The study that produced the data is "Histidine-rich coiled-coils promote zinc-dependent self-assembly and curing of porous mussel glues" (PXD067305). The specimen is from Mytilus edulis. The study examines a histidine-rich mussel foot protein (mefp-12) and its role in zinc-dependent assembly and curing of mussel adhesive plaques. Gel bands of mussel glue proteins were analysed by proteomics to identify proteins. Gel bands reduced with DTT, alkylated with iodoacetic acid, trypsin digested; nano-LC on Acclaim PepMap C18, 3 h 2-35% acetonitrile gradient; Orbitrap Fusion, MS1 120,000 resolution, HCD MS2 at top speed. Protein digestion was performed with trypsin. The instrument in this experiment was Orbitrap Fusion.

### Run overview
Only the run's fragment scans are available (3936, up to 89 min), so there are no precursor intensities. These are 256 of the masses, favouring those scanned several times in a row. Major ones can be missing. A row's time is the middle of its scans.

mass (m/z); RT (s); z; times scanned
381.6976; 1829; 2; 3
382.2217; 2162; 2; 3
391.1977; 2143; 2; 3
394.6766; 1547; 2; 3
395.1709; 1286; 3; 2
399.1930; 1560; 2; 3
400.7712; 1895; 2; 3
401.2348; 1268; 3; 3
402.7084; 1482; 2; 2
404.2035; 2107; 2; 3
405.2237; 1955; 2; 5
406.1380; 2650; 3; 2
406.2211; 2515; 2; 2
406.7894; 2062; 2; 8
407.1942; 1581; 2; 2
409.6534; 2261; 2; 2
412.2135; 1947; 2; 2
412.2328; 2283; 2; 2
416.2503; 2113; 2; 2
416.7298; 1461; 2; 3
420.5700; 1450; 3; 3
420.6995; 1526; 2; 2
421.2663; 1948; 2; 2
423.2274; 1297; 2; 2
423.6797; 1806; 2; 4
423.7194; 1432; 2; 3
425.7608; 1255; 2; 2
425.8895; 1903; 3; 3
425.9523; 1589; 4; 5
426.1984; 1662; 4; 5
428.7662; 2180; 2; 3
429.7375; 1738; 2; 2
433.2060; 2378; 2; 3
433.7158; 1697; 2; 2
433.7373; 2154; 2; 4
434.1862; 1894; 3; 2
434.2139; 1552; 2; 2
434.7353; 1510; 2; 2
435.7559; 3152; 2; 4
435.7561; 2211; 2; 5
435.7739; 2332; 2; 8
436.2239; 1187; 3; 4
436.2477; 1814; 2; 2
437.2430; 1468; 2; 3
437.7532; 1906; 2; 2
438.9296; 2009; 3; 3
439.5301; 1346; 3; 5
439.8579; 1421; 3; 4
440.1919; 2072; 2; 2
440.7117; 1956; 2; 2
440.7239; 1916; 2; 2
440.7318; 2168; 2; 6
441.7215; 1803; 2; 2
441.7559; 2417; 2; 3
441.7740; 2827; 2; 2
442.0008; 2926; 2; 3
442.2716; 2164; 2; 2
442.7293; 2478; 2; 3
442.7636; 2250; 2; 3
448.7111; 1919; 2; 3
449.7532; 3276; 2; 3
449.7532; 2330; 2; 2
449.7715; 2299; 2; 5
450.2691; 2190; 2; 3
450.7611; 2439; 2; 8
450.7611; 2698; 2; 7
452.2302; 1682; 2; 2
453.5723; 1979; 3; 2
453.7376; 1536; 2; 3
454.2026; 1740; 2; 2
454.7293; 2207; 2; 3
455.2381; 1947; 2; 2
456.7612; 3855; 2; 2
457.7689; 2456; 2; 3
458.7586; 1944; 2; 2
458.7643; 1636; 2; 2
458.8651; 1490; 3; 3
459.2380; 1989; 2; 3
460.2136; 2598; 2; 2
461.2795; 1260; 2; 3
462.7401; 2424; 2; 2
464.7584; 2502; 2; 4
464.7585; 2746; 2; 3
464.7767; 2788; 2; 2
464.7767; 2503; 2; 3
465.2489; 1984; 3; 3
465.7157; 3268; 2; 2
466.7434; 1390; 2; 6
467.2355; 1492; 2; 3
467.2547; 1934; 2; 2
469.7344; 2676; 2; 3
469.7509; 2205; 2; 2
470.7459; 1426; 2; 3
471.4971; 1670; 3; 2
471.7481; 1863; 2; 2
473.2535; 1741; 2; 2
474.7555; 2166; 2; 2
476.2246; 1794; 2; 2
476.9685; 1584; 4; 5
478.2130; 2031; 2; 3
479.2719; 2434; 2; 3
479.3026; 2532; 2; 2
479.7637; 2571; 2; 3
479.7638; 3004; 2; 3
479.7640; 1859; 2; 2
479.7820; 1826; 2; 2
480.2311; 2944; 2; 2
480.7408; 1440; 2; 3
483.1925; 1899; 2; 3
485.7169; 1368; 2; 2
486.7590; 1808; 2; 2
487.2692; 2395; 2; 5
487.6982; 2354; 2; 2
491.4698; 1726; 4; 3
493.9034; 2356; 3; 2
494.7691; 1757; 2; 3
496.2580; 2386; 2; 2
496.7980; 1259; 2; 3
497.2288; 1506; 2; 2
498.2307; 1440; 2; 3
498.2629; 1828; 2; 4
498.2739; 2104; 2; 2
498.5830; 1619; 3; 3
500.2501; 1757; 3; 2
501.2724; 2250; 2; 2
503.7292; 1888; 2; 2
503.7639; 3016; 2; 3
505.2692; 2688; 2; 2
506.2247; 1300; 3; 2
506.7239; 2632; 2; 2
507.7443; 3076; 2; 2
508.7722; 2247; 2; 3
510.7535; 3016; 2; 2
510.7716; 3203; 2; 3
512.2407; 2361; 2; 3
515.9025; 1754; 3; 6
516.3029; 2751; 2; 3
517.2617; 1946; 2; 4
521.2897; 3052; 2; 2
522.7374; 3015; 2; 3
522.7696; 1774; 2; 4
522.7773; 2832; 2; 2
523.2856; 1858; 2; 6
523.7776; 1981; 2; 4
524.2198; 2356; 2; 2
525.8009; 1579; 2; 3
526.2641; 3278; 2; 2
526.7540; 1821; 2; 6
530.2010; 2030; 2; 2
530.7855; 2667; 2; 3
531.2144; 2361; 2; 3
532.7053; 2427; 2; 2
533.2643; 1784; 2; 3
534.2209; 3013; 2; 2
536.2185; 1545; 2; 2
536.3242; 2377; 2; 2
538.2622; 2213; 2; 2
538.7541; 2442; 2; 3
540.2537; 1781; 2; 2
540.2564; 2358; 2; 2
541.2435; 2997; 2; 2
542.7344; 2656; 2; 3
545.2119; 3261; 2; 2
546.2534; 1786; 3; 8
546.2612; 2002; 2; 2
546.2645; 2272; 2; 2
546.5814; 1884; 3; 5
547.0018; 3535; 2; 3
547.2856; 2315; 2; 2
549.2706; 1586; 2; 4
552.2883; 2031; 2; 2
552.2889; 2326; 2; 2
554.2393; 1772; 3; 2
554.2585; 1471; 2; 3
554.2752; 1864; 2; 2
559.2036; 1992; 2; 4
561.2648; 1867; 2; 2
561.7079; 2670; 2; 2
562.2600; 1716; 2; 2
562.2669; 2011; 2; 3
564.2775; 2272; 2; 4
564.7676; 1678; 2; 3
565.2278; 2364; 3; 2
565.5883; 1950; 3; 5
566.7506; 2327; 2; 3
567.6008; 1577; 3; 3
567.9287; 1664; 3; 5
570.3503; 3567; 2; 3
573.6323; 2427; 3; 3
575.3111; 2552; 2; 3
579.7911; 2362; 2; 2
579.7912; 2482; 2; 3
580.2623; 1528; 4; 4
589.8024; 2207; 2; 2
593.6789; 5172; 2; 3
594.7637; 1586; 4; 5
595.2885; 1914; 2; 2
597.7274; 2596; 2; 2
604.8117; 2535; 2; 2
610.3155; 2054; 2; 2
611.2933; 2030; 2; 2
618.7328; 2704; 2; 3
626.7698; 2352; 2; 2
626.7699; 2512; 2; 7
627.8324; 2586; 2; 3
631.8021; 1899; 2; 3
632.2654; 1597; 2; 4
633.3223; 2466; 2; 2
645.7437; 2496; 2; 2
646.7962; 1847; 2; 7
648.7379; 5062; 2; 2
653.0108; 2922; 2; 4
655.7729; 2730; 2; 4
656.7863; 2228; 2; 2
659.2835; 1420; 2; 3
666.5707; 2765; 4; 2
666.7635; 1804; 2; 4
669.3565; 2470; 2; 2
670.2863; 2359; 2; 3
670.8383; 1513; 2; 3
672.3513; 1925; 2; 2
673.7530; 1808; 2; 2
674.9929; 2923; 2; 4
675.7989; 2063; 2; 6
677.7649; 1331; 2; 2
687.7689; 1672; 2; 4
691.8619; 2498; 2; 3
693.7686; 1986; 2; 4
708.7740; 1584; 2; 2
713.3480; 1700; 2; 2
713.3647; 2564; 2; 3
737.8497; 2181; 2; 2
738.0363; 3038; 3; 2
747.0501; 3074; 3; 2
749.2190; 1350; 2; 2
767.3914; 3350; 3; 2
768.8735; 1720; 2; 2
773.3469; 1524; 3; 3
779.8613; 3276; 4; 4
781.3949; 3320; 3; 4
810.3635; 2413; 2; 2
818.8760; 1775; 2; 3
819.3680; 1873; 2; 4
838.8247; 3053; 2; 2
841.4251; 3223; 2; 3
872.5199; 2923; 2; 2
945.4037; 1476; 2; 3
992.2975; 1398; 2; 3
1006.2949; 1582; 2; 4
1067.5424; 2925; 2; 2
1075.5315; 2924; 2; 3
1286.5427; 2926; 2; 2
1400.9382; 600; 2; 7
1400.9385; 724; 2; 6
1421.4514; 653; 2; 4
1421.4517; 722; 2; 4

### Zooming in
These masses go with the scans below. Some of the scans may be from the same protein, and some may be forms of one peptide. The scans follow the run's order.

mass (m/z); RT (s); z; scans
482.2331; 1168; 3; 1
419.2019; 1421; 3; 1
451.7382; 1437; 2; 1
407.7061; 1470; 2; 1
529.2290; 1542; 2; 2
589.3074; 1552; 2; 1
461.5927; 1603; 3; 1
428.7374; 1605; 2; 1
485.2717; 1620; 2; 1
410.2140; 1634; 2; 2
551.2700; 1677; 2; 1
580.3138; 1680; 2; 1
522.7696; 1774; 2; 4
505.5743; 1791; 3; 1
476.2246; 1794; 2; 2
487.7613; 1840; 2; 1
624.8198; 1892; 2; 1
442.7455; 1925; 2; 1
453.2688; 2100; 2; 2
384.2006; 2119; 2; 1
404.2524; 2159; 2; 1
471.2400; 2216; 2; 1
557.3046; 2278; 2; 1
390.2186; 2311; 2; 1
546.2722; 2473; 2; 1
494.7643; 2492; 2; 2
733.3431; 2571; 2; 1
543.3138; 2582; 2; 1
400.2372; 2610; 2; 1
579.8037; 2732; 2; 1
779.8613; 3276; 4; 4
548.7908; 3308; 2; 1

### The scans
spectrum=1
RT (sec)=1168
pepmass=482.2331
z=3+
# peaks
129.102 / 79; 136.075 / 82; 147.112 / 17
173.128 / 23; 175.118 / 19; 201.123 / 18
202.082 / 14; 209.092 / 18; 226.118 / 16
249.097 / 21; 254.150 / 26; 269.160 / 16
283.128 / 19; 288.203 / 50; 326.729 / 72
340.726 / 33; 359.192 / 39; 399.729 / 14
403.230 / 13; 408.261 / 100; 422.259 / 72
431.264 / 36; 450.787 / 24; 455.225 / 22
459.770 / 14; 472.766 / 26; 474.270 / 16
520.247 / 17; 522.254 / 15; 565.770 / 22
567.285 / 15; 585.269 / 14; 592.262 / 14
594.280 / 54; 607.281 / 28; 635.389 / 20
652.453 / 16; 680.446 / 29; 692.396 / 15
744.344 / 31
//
Peptide candidates:
  NKQDFNEAHPDK picked at isotope +2 (30%)
  NKEDFNQAHPDK picked at isotope +2 (20%)
  other (50%)
Different peptides fit this precursor.
Identified fragments for the first candidate:
y1-H2O 129.102
y1 147.112
b2-NH3 226.118
y3 359.192
y5 567.285
y10-NH3++ 592.262

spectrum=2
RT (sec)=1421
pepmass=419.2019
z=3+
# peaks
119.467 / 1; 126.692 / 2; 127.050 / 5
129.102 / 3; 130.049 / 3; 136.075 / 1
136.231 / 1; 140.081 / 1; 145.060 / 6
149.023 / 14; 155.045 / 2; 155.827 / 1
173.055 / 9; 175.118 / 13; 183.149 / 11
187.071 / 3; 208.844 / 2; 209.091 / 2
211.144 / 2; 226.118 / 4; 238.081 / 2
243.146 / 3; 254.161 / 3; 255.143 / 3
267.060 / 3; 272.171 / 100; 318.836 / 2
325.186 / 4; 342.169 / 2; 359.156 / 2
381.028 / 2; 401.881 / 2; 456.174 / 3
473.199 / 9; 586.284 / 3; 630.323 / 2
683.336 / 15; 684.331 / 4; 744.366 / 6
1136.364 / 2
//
Peptide candidates:
  DGEPINKDDPR (80%)
  other (20%)
Identified fragments:
a2 145.060
b2-H2O 155.045
b2 173.055
y1 175.118
int. PI-CO 183.149
int. GE 187.071
int. PI 211.144
int. NK 243.146
y2-H2O 254.161
y2-NH3 255.143
y2 272.171
y8+++ 318.836
int. PIN 325.186
int. KDD 359.156
int. NKDD 473.199
y5 630.323
int. PINKDD 683.336
y6 744.366

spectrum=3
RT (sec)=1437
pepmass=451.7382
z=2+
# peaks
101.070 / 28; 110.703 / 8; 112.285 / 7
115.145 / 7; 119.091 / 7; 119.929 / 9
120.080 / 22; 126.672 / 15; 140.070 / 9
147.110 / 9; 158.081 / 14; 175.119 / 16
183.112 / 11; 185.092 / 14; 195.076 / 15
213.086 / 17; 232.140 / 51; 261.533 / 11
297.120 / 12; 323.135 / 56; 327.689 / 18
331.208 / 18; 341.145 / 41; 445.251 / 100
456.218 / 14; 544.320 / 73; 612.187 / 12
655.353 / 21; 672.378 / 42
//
Peptide candidates:
  ETQVNVGR (99%)
Identified fragments:
immonium Q 101.070
y1 175.119
b2-H2O 213.086
y2 232.140
y3 331.208
b3-H2O 341.145
y4 445.251
y5 544.320
y6-NH3 655.353
y6 672.378

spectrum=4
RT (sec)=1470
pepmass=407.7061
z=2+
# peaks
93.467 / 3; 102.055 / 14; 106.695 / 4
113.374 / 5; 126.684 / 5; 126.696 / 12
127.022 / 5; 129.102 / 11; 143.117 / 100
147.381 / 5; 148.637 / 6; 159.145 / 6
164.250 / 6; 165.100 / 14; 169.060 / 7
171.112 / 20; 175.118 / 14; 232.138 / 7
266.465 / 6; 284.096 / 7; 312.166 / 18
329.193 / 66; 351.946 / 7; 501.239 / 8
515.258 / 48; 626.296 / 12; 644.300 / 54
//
Peptide candidates:
  GLEGEPGR (99%)
Identified fragments:
immonium E 102.055
a2 143.117
b2 171.112
y1 175.118
y2 232.138
y3-NH3 312.166
y3 329.193
y5 515.258
y6-H2O 626.296
y6 644.300

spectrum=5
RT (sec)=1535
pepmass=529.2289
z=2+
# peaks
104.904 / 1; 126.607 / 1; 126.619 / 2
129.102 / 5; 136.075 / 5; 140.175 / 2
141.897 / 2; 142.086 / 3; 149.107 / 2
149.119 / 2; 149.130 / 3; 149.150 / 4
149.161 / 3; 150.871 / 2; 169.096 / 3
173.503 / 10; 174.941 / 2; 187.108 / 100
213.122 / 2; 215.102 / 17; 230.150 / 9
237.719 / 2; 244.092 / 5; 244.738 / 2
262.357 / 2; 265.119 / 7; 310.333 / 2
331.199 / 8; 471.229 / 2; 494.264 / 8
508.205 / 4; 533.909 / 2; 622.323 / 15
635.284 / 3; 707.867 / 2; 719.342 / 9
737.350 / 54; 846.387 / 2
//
Peptide candidates: no confident match

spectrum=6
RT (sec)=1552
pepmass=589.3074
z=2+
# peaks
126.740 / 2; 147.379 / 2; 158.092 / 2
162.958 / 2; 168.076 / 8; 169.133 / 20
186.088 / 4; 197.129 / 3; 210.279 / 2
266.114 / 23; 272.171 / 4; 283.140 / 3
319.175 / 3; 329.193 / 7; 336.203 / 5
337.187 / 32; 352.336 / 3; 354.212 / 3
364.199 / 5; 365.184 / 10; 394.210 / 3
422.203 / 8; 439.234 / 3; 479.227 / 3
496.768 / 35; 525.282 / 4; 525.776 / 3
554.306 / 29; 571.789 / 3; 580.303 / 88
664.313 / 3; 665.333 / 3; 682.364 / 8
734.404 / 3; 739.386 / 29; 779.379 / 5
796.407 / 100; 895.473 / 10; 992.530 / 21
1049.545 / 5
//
Peptide candidates:
  QGPVGGQGPAGPR (99%)
Identified fragments:
a2 158.092
b2-H2O 168.076
int. PV-CO 169.133
b2 186.088
int. PV 197.129
b3-NH3 266.114
y2 272.171
b3 283.140
y3 329.193
b4-H2O 364.199
b4-NH3 365.184
b5-NH3 422.203
b5 439.234
b6-NH3 479.227
y11++ 496.768
y12++ 525.282
y6 554.306
precursor-H2O++ 580.303
y7-NH3 665.333
y7 682.364
y8 739.386
y9-NH3 779.379
y9 796.407
y10 895.473
y11 992.530
y12 1049.545

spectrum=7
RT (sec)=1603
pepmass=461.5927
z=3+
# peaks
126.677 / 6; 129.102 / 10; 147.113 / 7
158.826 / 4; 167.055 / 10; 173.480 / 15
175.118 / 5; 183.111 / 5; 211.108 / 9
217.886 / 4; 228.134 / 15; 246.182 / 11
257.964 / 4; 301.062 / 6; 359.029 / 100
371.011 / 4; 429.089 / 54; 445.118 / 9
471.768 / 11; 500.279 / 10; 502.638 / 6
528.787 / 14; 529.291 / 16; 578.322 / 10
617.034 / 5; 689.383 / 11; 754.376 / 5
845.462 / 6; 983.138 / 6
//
Peptide candidates:
  VQVGGPGVEKGEVK (99%)
Identified fragments:
y1-H2O 129.102
y1 147.113
b2-NH3 211.108
b2 228.134
y2 246.182
y9++ 471.768
y10++ 500.279
y11++ 528.787
y11++ iso1 529.291
y12++ 578.322
y6 689.383
y8 845.462

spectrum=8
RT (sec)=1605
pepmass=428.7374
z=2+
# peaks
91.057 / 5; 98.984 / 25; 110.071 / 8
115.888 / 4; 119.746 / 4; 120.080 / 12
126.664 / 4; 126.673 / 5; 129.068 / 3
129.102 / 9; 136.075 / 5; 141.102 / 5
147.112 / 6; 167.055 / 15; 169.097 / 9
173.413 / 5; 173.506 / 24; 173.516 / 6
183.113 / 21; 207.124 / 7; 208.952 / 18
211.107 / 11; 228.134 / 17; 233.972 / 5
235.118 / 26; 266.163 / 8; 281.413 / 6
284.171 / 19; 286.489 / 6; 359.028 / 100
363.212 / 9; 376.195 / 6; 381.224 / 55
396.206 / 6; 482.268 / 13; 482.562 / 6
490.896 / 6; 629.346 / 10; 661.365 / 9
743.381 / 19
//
Peptide candidates:
  LNFTPHK (99%)
Identified fragments:
immonium H 110.071
immonium F 120.080
y1-H2O 129.102
y1 147.112
b2-NH3 211.107
b2 228.134
y2-H2O 266.163
y2 284.171
y3-H2O 363.212
y3 381.224
y4 482.268
y6 743.381

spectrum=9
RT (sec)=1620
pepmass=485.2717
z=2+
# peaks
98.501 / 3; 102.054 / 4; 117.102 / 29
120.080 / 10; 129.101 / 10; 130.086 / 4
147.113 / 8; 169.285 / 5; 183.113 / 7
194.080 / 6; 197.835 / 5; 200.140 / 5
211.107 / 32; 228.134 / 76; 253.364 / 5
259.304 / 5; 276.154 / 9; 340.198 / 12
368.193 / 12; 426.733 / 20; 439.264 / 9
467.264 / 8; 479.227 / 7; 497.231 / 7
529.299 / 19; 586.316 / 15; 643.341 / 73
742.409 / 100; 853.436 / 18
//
Compared with scan 7, this peptide measures about 413.23 Da lighter. Shared peaks include scan 7's b2 and y1. Shifted by that mass: that scan's y6 to 276.154 (y2 here).
Peptide candidates:
  VQVGGPGVEK (99%)
Identified fragments:
immonium E 102.054
y1-H2O 129.101
y1-NH3 130.086
y1 147.113
a2 200.140
b2-NH3 211.107
b2 228.134
y2 276.154
y9-H2O++ 426.733
y5 529.299
y6 586.316
y7 643.341
y8 742.409
y9-NH3 853.436

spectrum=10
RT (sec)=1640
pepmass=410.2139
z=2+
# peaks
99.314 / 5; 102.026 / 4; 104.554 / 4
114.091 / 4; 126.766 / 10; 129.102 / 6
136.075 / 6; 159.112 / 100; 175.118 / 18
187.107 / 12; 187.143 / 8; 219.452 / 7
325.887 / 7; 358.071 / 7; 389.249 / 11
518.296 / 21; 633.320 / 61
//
Peptide candidates:
  SVDETLR (75%)
  other (25%)
Identified fragments:
a2 159.112
y1 175.118
b2 187.107
y3 389.249
y4 518.296
y5 633.320

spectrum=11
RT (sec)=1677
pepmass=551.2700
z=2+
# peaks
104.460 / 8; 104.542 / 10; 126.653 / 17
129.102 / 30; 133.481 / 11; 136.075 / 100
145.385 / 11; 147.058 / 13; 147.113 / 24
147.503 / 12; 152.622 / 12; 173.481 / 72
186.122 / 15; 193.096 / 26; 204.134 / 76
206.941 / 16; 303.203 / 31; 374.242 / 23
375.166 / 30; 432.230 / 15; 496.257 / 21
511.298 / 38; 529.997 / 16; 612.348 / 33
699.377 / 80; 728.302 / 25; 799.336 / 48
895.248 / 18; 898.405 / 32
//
Peptide candidates:
  [-17.0265]-QAGYSTHAVGK (99%)
Identified fragments:
y1-H2O 129.102
immonium Y 136.075
y1 147.113
y2-H2O 186.122
y2 204.134
y3 303.203
y4 374.242
y5 511.298
y6 612.348
y7 699.377
b7 728.302
b8 799.336
b9 898.405

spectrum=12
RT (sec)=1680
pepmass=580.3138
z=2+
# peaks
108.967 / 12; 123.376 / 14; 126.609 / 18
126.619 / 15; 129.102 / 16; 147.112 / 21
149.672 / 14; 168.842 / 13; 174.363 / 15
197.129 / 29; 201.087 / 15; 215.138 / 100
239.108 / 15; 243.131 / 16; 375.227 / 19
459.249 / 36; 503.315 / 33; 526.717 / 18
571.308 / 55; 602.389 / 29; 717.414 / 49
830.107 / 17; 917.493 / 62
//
Peptide candidates:
  EIAEDVKVEK (99%)
Identified fragments:
y1-H2O 129.102
y1 147.112
int. AE 201.087
a2 215.138
b2 243.131
y3 375.227
y8++ 459.249
y4 503.315
precursor-H2O++ 571.308
y5 602.389
y6 717.414
y8 917.493

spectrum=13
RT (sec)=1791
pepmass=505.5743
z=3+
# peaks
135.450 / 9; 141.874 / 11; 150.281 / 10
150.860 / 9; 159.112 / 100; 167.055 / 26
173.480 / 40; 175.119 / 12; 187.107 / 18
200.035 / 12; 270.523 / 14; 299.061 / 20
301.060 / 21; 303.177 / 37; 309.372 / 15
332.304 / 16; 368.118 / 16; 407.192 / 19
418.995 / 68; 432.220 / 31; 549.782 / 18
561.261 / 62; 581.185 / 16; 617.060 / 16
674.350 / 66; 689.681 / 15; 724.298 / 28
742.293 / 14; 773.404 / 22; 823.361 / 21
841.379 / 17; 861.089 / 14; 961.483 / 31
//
Peptide candidates:
  SVDDHSTVLEEQR (99%)
Identified fragments:
a2 159.112
y1 175.119
b2 187.107
y2 303.177
int. DDH 368.118
y3 432.220
y9++ 549.782
y4 561.261
y5 674.350
b7-H2O 724.298
b7 742.293
y6 773.404
b8-H2O 823.361
b8 841.379
y8 961.483

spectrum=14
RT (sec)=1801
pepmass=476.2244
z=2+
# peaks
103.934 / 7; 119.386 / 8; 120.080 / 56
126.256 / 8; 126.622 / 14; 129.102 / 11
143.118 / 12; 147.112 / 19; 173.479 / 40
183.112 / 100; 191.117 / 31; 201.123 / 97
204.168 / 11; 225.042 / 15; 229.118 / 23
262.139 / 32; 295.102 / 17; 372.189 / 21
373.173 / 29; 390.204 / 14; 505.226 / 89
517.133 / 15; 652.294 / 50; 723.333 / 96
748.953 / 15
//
Peptide candidates:
  EVAFDQDK (99%)
Identified fragments:
immonium F 120.080
y1-H2O 129.102
y1 147.112
a2 201.123
b2 229.118
y2 262.139
y3-H2O 372.189
y3-NH3 373.173
y3 390.204
y4 505.226
y5 652.294
y6 723.333

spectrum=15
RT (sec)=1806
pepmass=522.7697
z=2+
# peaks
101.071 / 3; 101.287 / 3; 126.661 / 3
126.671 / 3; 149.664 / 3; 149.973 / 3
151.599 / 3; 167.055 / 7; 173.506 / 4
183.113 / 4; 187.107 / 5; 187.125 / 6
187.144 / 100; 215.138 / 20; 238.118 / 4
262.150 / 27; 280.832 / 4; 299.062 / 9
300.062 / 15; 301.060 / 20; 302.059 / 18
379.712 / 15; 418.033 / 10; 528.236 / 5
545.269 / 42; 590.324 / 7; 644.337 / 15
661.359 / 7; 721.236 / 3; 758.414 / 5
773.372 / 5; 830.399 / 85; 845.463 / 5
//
Peptide candidates:
  TIGEVPADSR (99%)
Identified fragments:
a2 187.144
b2 215.138
y2 262.150
y5-NH3 528.236
y5 545.269
y6 644.337
y7 773.372
y8 830.399

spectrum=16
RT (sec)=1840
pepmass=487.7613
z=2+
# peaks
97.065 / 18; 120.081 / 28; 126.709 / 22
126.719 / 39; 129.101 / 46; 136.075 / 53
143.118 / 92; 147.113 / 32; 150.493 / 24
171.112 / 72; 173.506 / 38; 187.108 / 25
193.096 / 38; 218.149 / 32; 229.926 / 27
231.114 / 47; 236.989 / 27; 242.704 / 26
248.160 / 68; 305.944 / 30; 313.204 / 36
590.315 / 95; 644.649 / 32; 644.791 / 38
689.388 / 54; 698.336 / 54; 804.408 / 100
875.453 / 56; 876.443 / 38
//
Peptide candidates:
  VADVSGDIAK (99%)
Identified fragments:
y1-H2O 129.101
a2 143.118
y1 147.113
b2 171.112
int. VS 187.108
y2 218.149
y6 590.315
y7 689.388
y8 804.408
y9 875.453

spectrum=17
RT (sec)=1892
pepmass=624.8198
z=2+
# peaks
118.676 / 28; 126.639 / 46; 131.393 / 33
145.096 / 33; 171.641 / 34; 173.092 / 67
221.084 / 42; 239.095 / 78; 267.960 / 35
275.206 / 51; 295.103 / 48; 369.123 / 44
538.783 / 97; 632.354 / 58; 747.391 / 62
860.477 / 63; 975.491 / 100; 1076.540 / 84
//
Peptide candidates:
  ATTDLDELDKK (99%)
Identified fragments:
a2 145.096
b2 173.092
y2 275.206
y9++ 538.783
y5 632.354
y6 747.391
y7 860.477
y8 975.491
y9 1076.540

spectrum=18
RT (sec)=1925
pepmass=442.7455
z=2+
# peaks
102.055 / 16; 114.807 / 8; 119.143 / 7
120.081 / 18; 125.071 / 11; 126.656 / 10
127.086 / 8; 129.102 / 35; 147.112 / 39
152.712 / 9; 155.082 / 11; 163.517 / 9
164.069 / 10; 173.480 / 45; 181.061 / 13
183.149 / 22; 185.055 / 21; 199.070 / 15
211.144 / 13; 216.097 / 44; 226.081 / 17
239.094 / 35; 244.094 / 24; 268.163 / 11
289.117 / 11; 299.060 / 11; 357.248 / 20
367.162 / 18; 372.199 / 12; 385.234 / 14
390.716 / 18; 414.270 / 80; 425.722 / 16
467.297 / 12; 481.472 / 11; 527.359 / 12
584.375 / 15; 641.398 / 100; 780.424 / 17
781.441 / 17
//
Peptide candidates:
  NEGGLGPIK (99%)
Identified fragments:
immonium E 102.055
int. GP-CO 127.086
y1-H2O 129.102
y1 147.112
int. GP 155.082
int. PI-CO 183.149
int. PI 211.144
a2 216.097
b2-H2O 226.081
b2 244.094
int. LGP 268.163
y3 357.248
y4 414.270
y5 527.359
y6 584.375
y7 641.398

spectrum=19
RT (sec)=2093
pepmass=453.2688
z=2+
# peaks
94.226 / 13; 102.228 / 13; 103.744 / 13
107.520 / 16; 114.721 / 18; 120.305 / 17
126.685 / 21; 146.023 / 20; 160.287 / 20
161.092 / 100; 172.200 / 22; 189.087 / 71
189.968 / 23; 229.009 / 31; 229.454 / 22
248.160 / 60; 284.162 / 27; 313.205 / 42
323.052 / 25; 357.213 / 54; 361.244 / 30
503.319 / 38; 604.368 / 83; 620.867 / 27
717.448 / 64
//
Peptide candidates:
  STLKDITK (50%)
  other (50%)
Identified fragments:
a2 161.092
b2 189.087
y2 248.160
b3-H2O 284.162
int. LKD 357.213
y3 361.244
y5 604.368
y6 717.448

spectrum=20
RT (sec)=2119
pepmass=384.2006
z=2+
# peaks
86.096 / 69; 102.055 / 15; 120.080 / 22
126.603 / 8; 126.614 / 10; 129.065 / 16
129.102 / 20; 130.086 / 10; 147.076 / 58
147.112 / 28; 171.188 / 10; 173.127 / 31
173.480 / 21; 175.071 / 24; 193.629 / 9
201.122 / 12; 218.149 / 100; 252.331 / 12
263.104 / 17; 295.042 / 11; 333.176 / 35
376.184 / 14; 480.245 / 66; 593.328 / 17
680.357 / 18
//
Peptide candidates:
  SSIFDAK (98%)
Identified fragments:
immonium L/I 86.096
immonium F 120.080
y1-H2O 129.102
y1-NH3 130.086
a2 147.076
y1 147.112
b2 175.071
y2-NH3 201.122
y2 218.149
int. FD 263.104
y3 333.176
int. IFD 376.184
y4 480.245
y5 593.328
y6 680.357

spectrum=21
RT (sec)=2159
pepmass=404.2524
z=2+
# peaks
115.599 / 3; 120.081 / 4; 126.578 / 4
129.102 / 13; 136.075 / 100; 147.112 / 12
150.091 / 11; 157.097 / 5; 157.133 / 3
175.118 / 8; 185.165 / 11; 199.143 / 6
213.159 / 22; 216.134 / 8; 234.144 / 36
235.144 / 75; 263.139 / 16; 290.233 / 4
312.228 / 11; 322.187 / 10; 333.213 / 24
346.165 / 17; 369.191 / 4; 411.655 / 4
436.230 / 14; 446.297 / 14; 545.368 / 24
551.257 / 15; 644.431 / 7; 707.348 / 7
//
Peptide candidates:
  YVVLVSK (99%)
Identified fragments:
y1-H2O 129.102
immonium Y 136.075
y1 147.112
int. VL-CO 185.165
int. VV 199.143
int. VL 213.159
y2-H2O 216.134
y2 234.144
a2 235.144
b2 263.139
int. VVL 312.228
y3 333.213
y4 446.297
y5 545.368
y6 644.431

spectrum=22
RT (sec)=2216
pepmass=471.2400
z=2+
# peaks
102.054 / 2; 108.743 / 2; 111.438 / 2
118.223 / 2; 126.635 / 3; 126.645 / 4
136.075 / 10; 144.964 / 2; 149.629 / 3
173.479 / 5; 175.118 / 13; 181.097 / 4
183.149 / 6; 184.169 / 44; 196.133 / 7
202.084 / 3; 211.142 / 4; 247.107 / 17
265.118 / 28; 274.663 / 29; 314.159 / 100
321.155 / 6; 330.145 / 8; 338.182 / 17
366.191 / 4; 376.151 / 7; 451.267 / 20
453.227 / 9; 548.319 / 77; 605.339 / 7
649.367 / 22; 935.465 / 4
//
Peptide candidates:
  EYTPLYR (99%)
Identified fragments:
a1 102.054
immonium Y 136.075
y1 175.118
int. PL-CO 183.149
int. PL 211.142
a2 265.118
y4++ 274.663
y2-NH3 321.155
y2 338.182
b3-H2O 376.151
y3 451.267
y4 548.319
y5 649.367

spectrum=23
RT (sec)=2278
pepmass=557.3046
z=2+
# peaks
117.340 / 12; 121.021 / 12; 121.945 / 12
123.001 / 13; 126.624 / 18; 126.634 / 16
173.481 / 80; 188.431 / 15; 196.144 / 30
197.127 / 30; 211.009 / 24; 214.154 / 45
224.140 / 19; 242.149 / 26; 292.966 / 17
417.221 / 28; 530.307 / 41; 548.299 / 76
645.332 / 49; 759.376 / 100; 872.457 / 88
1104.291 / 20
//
Peptide candidates:
  QLLNDIQNR (99%)
Identified fragments:
a2 214.154
b2-H2O 224.140
b2 242.149
y3 417.221
y4 530.307
precursor-H2O++ 548.299
y5 645.332
y6 759.376
y7 872.457

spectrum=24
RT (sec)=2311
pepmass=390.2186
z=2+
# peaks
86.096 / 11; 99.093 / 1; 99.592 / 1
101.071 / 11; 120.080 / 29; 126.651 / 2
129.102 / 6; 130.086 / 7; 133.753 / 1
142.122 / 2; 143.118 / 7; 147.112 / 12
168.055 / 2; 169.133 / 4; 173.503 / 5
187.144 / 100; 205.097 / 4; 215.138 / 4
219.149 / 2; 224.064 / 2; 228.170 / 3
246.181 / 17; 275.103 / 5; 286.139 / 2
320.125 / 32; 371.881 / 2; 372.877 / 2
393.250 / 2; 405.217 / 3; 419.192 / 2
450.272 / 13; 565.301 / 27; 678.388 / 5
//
Peptide candidates:
  TLDGFVK (99%)
Identified fragments:
immonium L/I 86.096
immonium F 120.080
y1-H2O 129.102
y1-NH3 130.086
y1 147.112
a2 187.144
int. GF 205.097
b2 215.138
y2-H2O 228.170
y2 246.181
int. LDG 286.139
int. DGF 320.125
y3 393.250
int. DGFV 419.192
y4 450.272
y5 565.301
y6 678.388

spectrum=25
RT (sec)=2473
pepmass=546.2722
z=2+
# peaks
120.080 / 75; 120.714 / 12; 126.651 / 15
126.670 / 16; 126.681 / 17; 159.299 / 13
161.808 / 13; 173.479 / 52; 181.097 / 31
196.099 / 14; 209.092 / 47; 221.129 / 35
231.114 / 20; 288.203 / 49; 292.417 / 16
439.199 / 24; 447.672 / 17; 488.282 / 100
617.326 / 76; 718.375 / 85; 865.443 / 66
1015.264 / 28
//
Peptide candidates:
  EPFTEAELR (99%)
Identified fragments:
immonium F 120.080
b2-H2O 209.092
y2 288.203
y4 488.282
y5 617.326
y6 718.375
y7 865.443

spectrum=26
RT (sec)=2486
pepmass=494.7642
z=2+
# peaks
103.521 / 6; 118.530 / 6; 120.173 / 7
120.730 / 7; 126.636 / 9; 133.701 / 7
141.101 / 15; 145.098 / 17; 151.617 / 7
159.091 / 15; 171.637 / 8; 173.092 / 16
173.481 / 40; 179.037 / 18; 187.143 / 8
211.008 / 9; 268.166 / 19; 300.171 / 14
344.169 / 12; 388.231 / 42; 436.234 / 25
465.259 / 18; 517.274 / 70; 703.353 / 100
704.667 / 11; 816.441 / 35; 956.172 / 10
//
Peptide candidates:
  ATLWEGGVR (99%)
Identified fragments:
a2 145.098
immonium W 159.091
b2 173.092
b3-H2O 268.166
int. LW 300.171
y4 388.231
y5 517.274
y6 703.353
y7 816.441

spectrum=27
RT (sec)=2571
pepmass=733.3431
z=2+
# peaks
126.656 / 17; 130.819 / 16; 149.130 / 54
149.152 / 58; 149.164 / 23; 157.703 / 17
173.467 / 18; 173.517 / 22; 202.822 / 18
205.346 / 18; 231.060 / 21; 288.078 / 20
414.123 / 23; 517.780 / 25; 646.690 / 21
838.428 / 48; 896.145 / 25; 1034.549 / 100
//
Peptide candidates:
  DDGGSPVSNYVVEK (90%)
Identified fragments:
b2 231.060
b3 288.078
b5-H2O 414.123
y9++ 517.780
y7 838.428
y9 1034.549

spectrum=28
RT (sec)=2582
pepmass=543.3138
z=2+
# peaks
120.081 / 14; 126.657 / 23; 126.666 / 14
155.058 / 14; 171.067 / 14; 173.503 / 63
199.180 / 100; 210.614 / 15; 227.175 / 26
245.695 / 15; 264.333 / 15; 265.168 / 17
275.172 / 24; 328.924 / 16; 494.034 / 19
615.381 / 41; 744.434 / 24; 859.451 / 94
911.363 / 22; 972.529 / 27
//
Peptide candidates:
  ILDEGGIIAGK (99%)
Identified fragments:
a2 199.180
b2 227.175
y3 275.172
y7 615.381
y8 744.434
y9 859.451
y10 972.529

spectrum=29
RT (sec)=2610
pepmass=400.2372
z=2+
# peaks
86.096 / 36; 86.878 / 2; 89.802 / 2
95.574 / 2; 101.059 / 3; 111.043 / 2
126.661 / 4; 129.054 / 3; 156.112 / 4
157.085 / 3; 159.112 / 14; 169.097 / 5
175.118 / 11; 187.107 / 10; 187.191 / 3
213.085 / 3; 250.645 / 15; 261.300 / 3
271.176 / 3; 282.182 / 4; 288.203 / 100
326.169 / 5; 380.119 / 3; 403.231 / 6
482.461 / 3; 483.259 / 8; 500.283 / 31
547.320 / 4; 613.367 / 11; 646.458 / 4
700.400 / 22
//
Peptide candidates:
  VSLPDLR (50%)
  VSLPDIR (50%)
Leucine and isoleucine cannot be told apart here.
Identified fragments for the first candidate:
immonium L/I 86.096
a2 159.112
b2-H2O 169.097
y1 175.118
b2 187.107
int. PD 213.085
y4++ 250.645
y2-NH3 271.176
b3-H2O 282.182
y2 288.203
int. LPD 326.169
y3 403.231
y4-NH3 483.259
y4 500.283
y5 613.367
y6 700.400

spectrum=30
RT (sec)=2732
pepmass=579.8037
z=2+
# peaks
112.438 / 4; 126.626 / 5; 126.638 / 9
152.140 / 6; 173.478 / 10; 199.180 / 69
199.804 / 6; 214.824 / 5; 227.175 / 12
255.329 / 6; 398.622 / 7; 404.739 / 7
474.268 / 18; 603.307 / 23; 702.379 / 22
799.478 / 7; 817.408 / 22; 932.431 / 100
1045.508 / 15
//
Peptide candidates:
  LLDDVEGIER (99%)
Identified fragments:
a2 199.180
b2 227.175
y4 474.268
y5 603.307
y6 702.379
y7 817.408
y8 932.431
y9 1045.508

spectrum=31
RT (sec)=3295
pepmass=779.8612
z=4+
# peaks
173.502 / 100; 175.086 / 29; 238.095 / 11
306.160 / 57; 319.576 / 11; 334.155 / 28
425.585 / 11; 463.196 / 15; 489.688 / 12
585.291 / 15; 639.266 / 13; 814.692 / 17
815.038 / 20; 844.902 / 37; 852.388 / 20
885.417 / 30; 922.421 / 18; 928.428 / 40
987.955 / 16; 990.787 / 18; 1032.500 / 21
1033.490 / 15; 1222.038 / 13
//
Peptide candidates:
  FWEVISDEHGIDPTGTYHGDSDLQLER (90%)
Identified fragments:
a2 306.160
b2 334.155
b3 463.196
y10++ 585.291
y22+++ 814.692
y15++ 844.902
y23+++ 852.388
y24+++ 885.417
y25+++ 928.428
y9 1032.500

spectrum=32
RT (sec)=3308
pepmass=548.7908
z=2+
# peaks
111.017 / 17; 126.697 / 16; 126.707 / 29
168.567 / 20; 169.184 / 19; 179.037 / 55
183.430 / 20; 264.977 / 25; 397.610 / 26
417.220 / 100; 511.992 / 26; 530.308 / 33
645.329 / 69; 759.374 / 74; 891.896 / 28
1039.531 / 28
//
Against scan 23, this peptide measures about 17.03 Da lighter. Shared peaks include that scan's y3, y4, y5 and y6.
Peptide candidates:
  [-17.0265]-QLLNDIQNR (99%)
Identified fragments:
y3 417.220
y4 530.308
y5 645.329
y6 759.374

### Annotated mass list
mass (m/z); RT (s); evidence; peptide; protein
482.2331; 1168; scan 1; NKQDFNEAHPDK picked at isotope +2 (only a guess); LMAN1 (A0A8S3REJ3), if the peptide is right
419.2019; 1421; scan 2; DGEPINKDDPR (uncertain); Titin (A0A8S3Q461), if the peptide is right
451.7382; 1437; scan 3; ETQVNVGR; Cytochrome b561 domain-containing protein (A0A8S3SIF0)
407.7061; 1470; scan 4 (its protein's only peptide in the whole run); GLEGEPGR; COL4A (A0A8S3TXM5) (rests on one peptide)
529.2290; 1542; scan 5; not assigned; -
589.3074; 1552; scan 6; QGPVGGQGPAGPR; preCol-D
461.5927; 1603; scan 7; VQVGGPGVEKGEVK; FLNA (A0A8S3RF35)
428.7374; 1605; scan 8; LNFTPHK; FLNA (A0A8S3RF35)
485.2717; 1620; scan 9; VQVGGPGVEK; FLNA (A0A8S3RF35)
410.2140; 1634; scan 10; SVDETLR (uncertain); Flavin-containing monooxygenase (A0A8S3V4P6), if the peptide is right
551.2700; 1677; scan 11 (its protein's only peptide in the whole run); [-17.0265]-QAGYSTHAVGK; ARSB (A0A8S3RC58) (rests on one peptide)
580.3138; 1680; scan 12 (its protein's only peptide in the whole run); EIAEDVKVEK; GLG1 (A0A8S3VGQ8) (rests on one peptide)
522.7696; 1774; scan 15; TIGEVPADSR; Peptidyl-prolyl cis-trans isomerase (A0A8S3SH88)
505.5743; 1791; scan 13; SVDDHSTVLEEQR; Cytochrome b561 domain-containing protein (A0A8S3SIF0)
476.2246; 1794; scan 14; EVAFDQDK; Protein disulfide-isomerase (A0A8S3TYR7)
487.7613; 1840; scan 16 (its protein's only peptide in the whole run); VADVSGDIAK; Staphylococcal nuclease domain-containing protein 1 (A0A8S3UID9) (rests on one peptide)
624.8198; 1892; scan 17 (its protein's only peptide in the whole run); ATTDLDELDKK; NUCB (A0A8S3VFB4) (rests on one peptide)
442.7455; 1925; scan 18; NEGGLGPIK; Flavin-containing monooxygenase (A0A8S3V4P6)
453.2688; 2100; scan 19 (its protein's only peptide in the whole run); STLKDITK (uncertain); Transposase (A0A8S3UYI9), if the peptide is right (rests on one peptide)
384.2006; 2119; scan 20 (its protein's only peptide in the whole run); SSIFDAK; Glyceraldehyde-3-phosphate dehydrogenase (A0A8S3SDL8) (rests on one peptide)
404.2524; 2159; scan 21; YVVLVSK; alpha-L-fucosidase (A0A8S3TJN5)
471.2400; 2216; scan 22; EYTPLYR; ARSB (A0A8S3SST9)
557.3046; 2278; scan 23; QLLNDIQNR; LMAN1 (A0A8S3REJ3)
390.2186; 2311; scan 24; TLDGFVK; Protein disulfide-isomerase (A0A8S3TYR7)
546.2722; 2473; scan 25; EPFTEAELR; Dolichyl-diphosphooligosaccharide--protein glycosyltransferase subunit 1 (A0A8S3R481)
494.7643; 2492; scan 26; ATLWEGGVR; ARSB (A0A8S3SST9)
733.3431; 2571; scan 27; DDGGSPVSNYVVEK; non-specific serine/threonine protein kinase (A0A8S3Q337)
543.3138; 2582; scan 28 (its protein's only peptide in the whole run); ILDEGGIIAGK; E3.5.1.4 (A0A8S3UVR8) (rests on one peptide)
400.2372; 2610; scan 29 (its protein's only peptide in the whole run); VSLPDLR (I or L uncertain); VWFA domain-containing protein (A0A8S3STE8) (rests on one peptide)
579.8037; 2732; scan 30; LLDDVEGIER; Titin (A0A8S3Q461)
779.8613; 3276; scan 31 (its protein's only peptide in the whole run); FWEVISDEHGIDPTGTYHGDSDLQLER; Tubulin beta chain (A0A8S3RWK7) (rests on one peptide)
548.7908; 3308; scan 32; [-17.0265]-QLLNDIQNR; LMAN1 (A0A8S3REJ3)

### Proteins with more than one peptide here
- Scans 3 and 13: 2 peptides of Cytochrome b561 domain-containing protein (MEDL_32161, A0A8S3SIF0). These scans cover residues 281-301 of its 621 residues.
- Scans 7, 8 and 9: 3 peptides of FLNA (MEDL_20938, A0A8S3RF35). These scans cover residues 356-362 and 397-410 of its 797 residues.
- Scans 14 and 24: 2 peptides of Protein disulfide-isomerase (MEDL_49254, A0A8S3TYR7). These scans cover residues 375-382 and 457-463 of its 497 residues.
- Scans 22 and 26: 2 peptides of ARSB (MEDL_34420, A0A8S3SST9). These scans cover residues 148-154 and 319-327 of its 386 residues.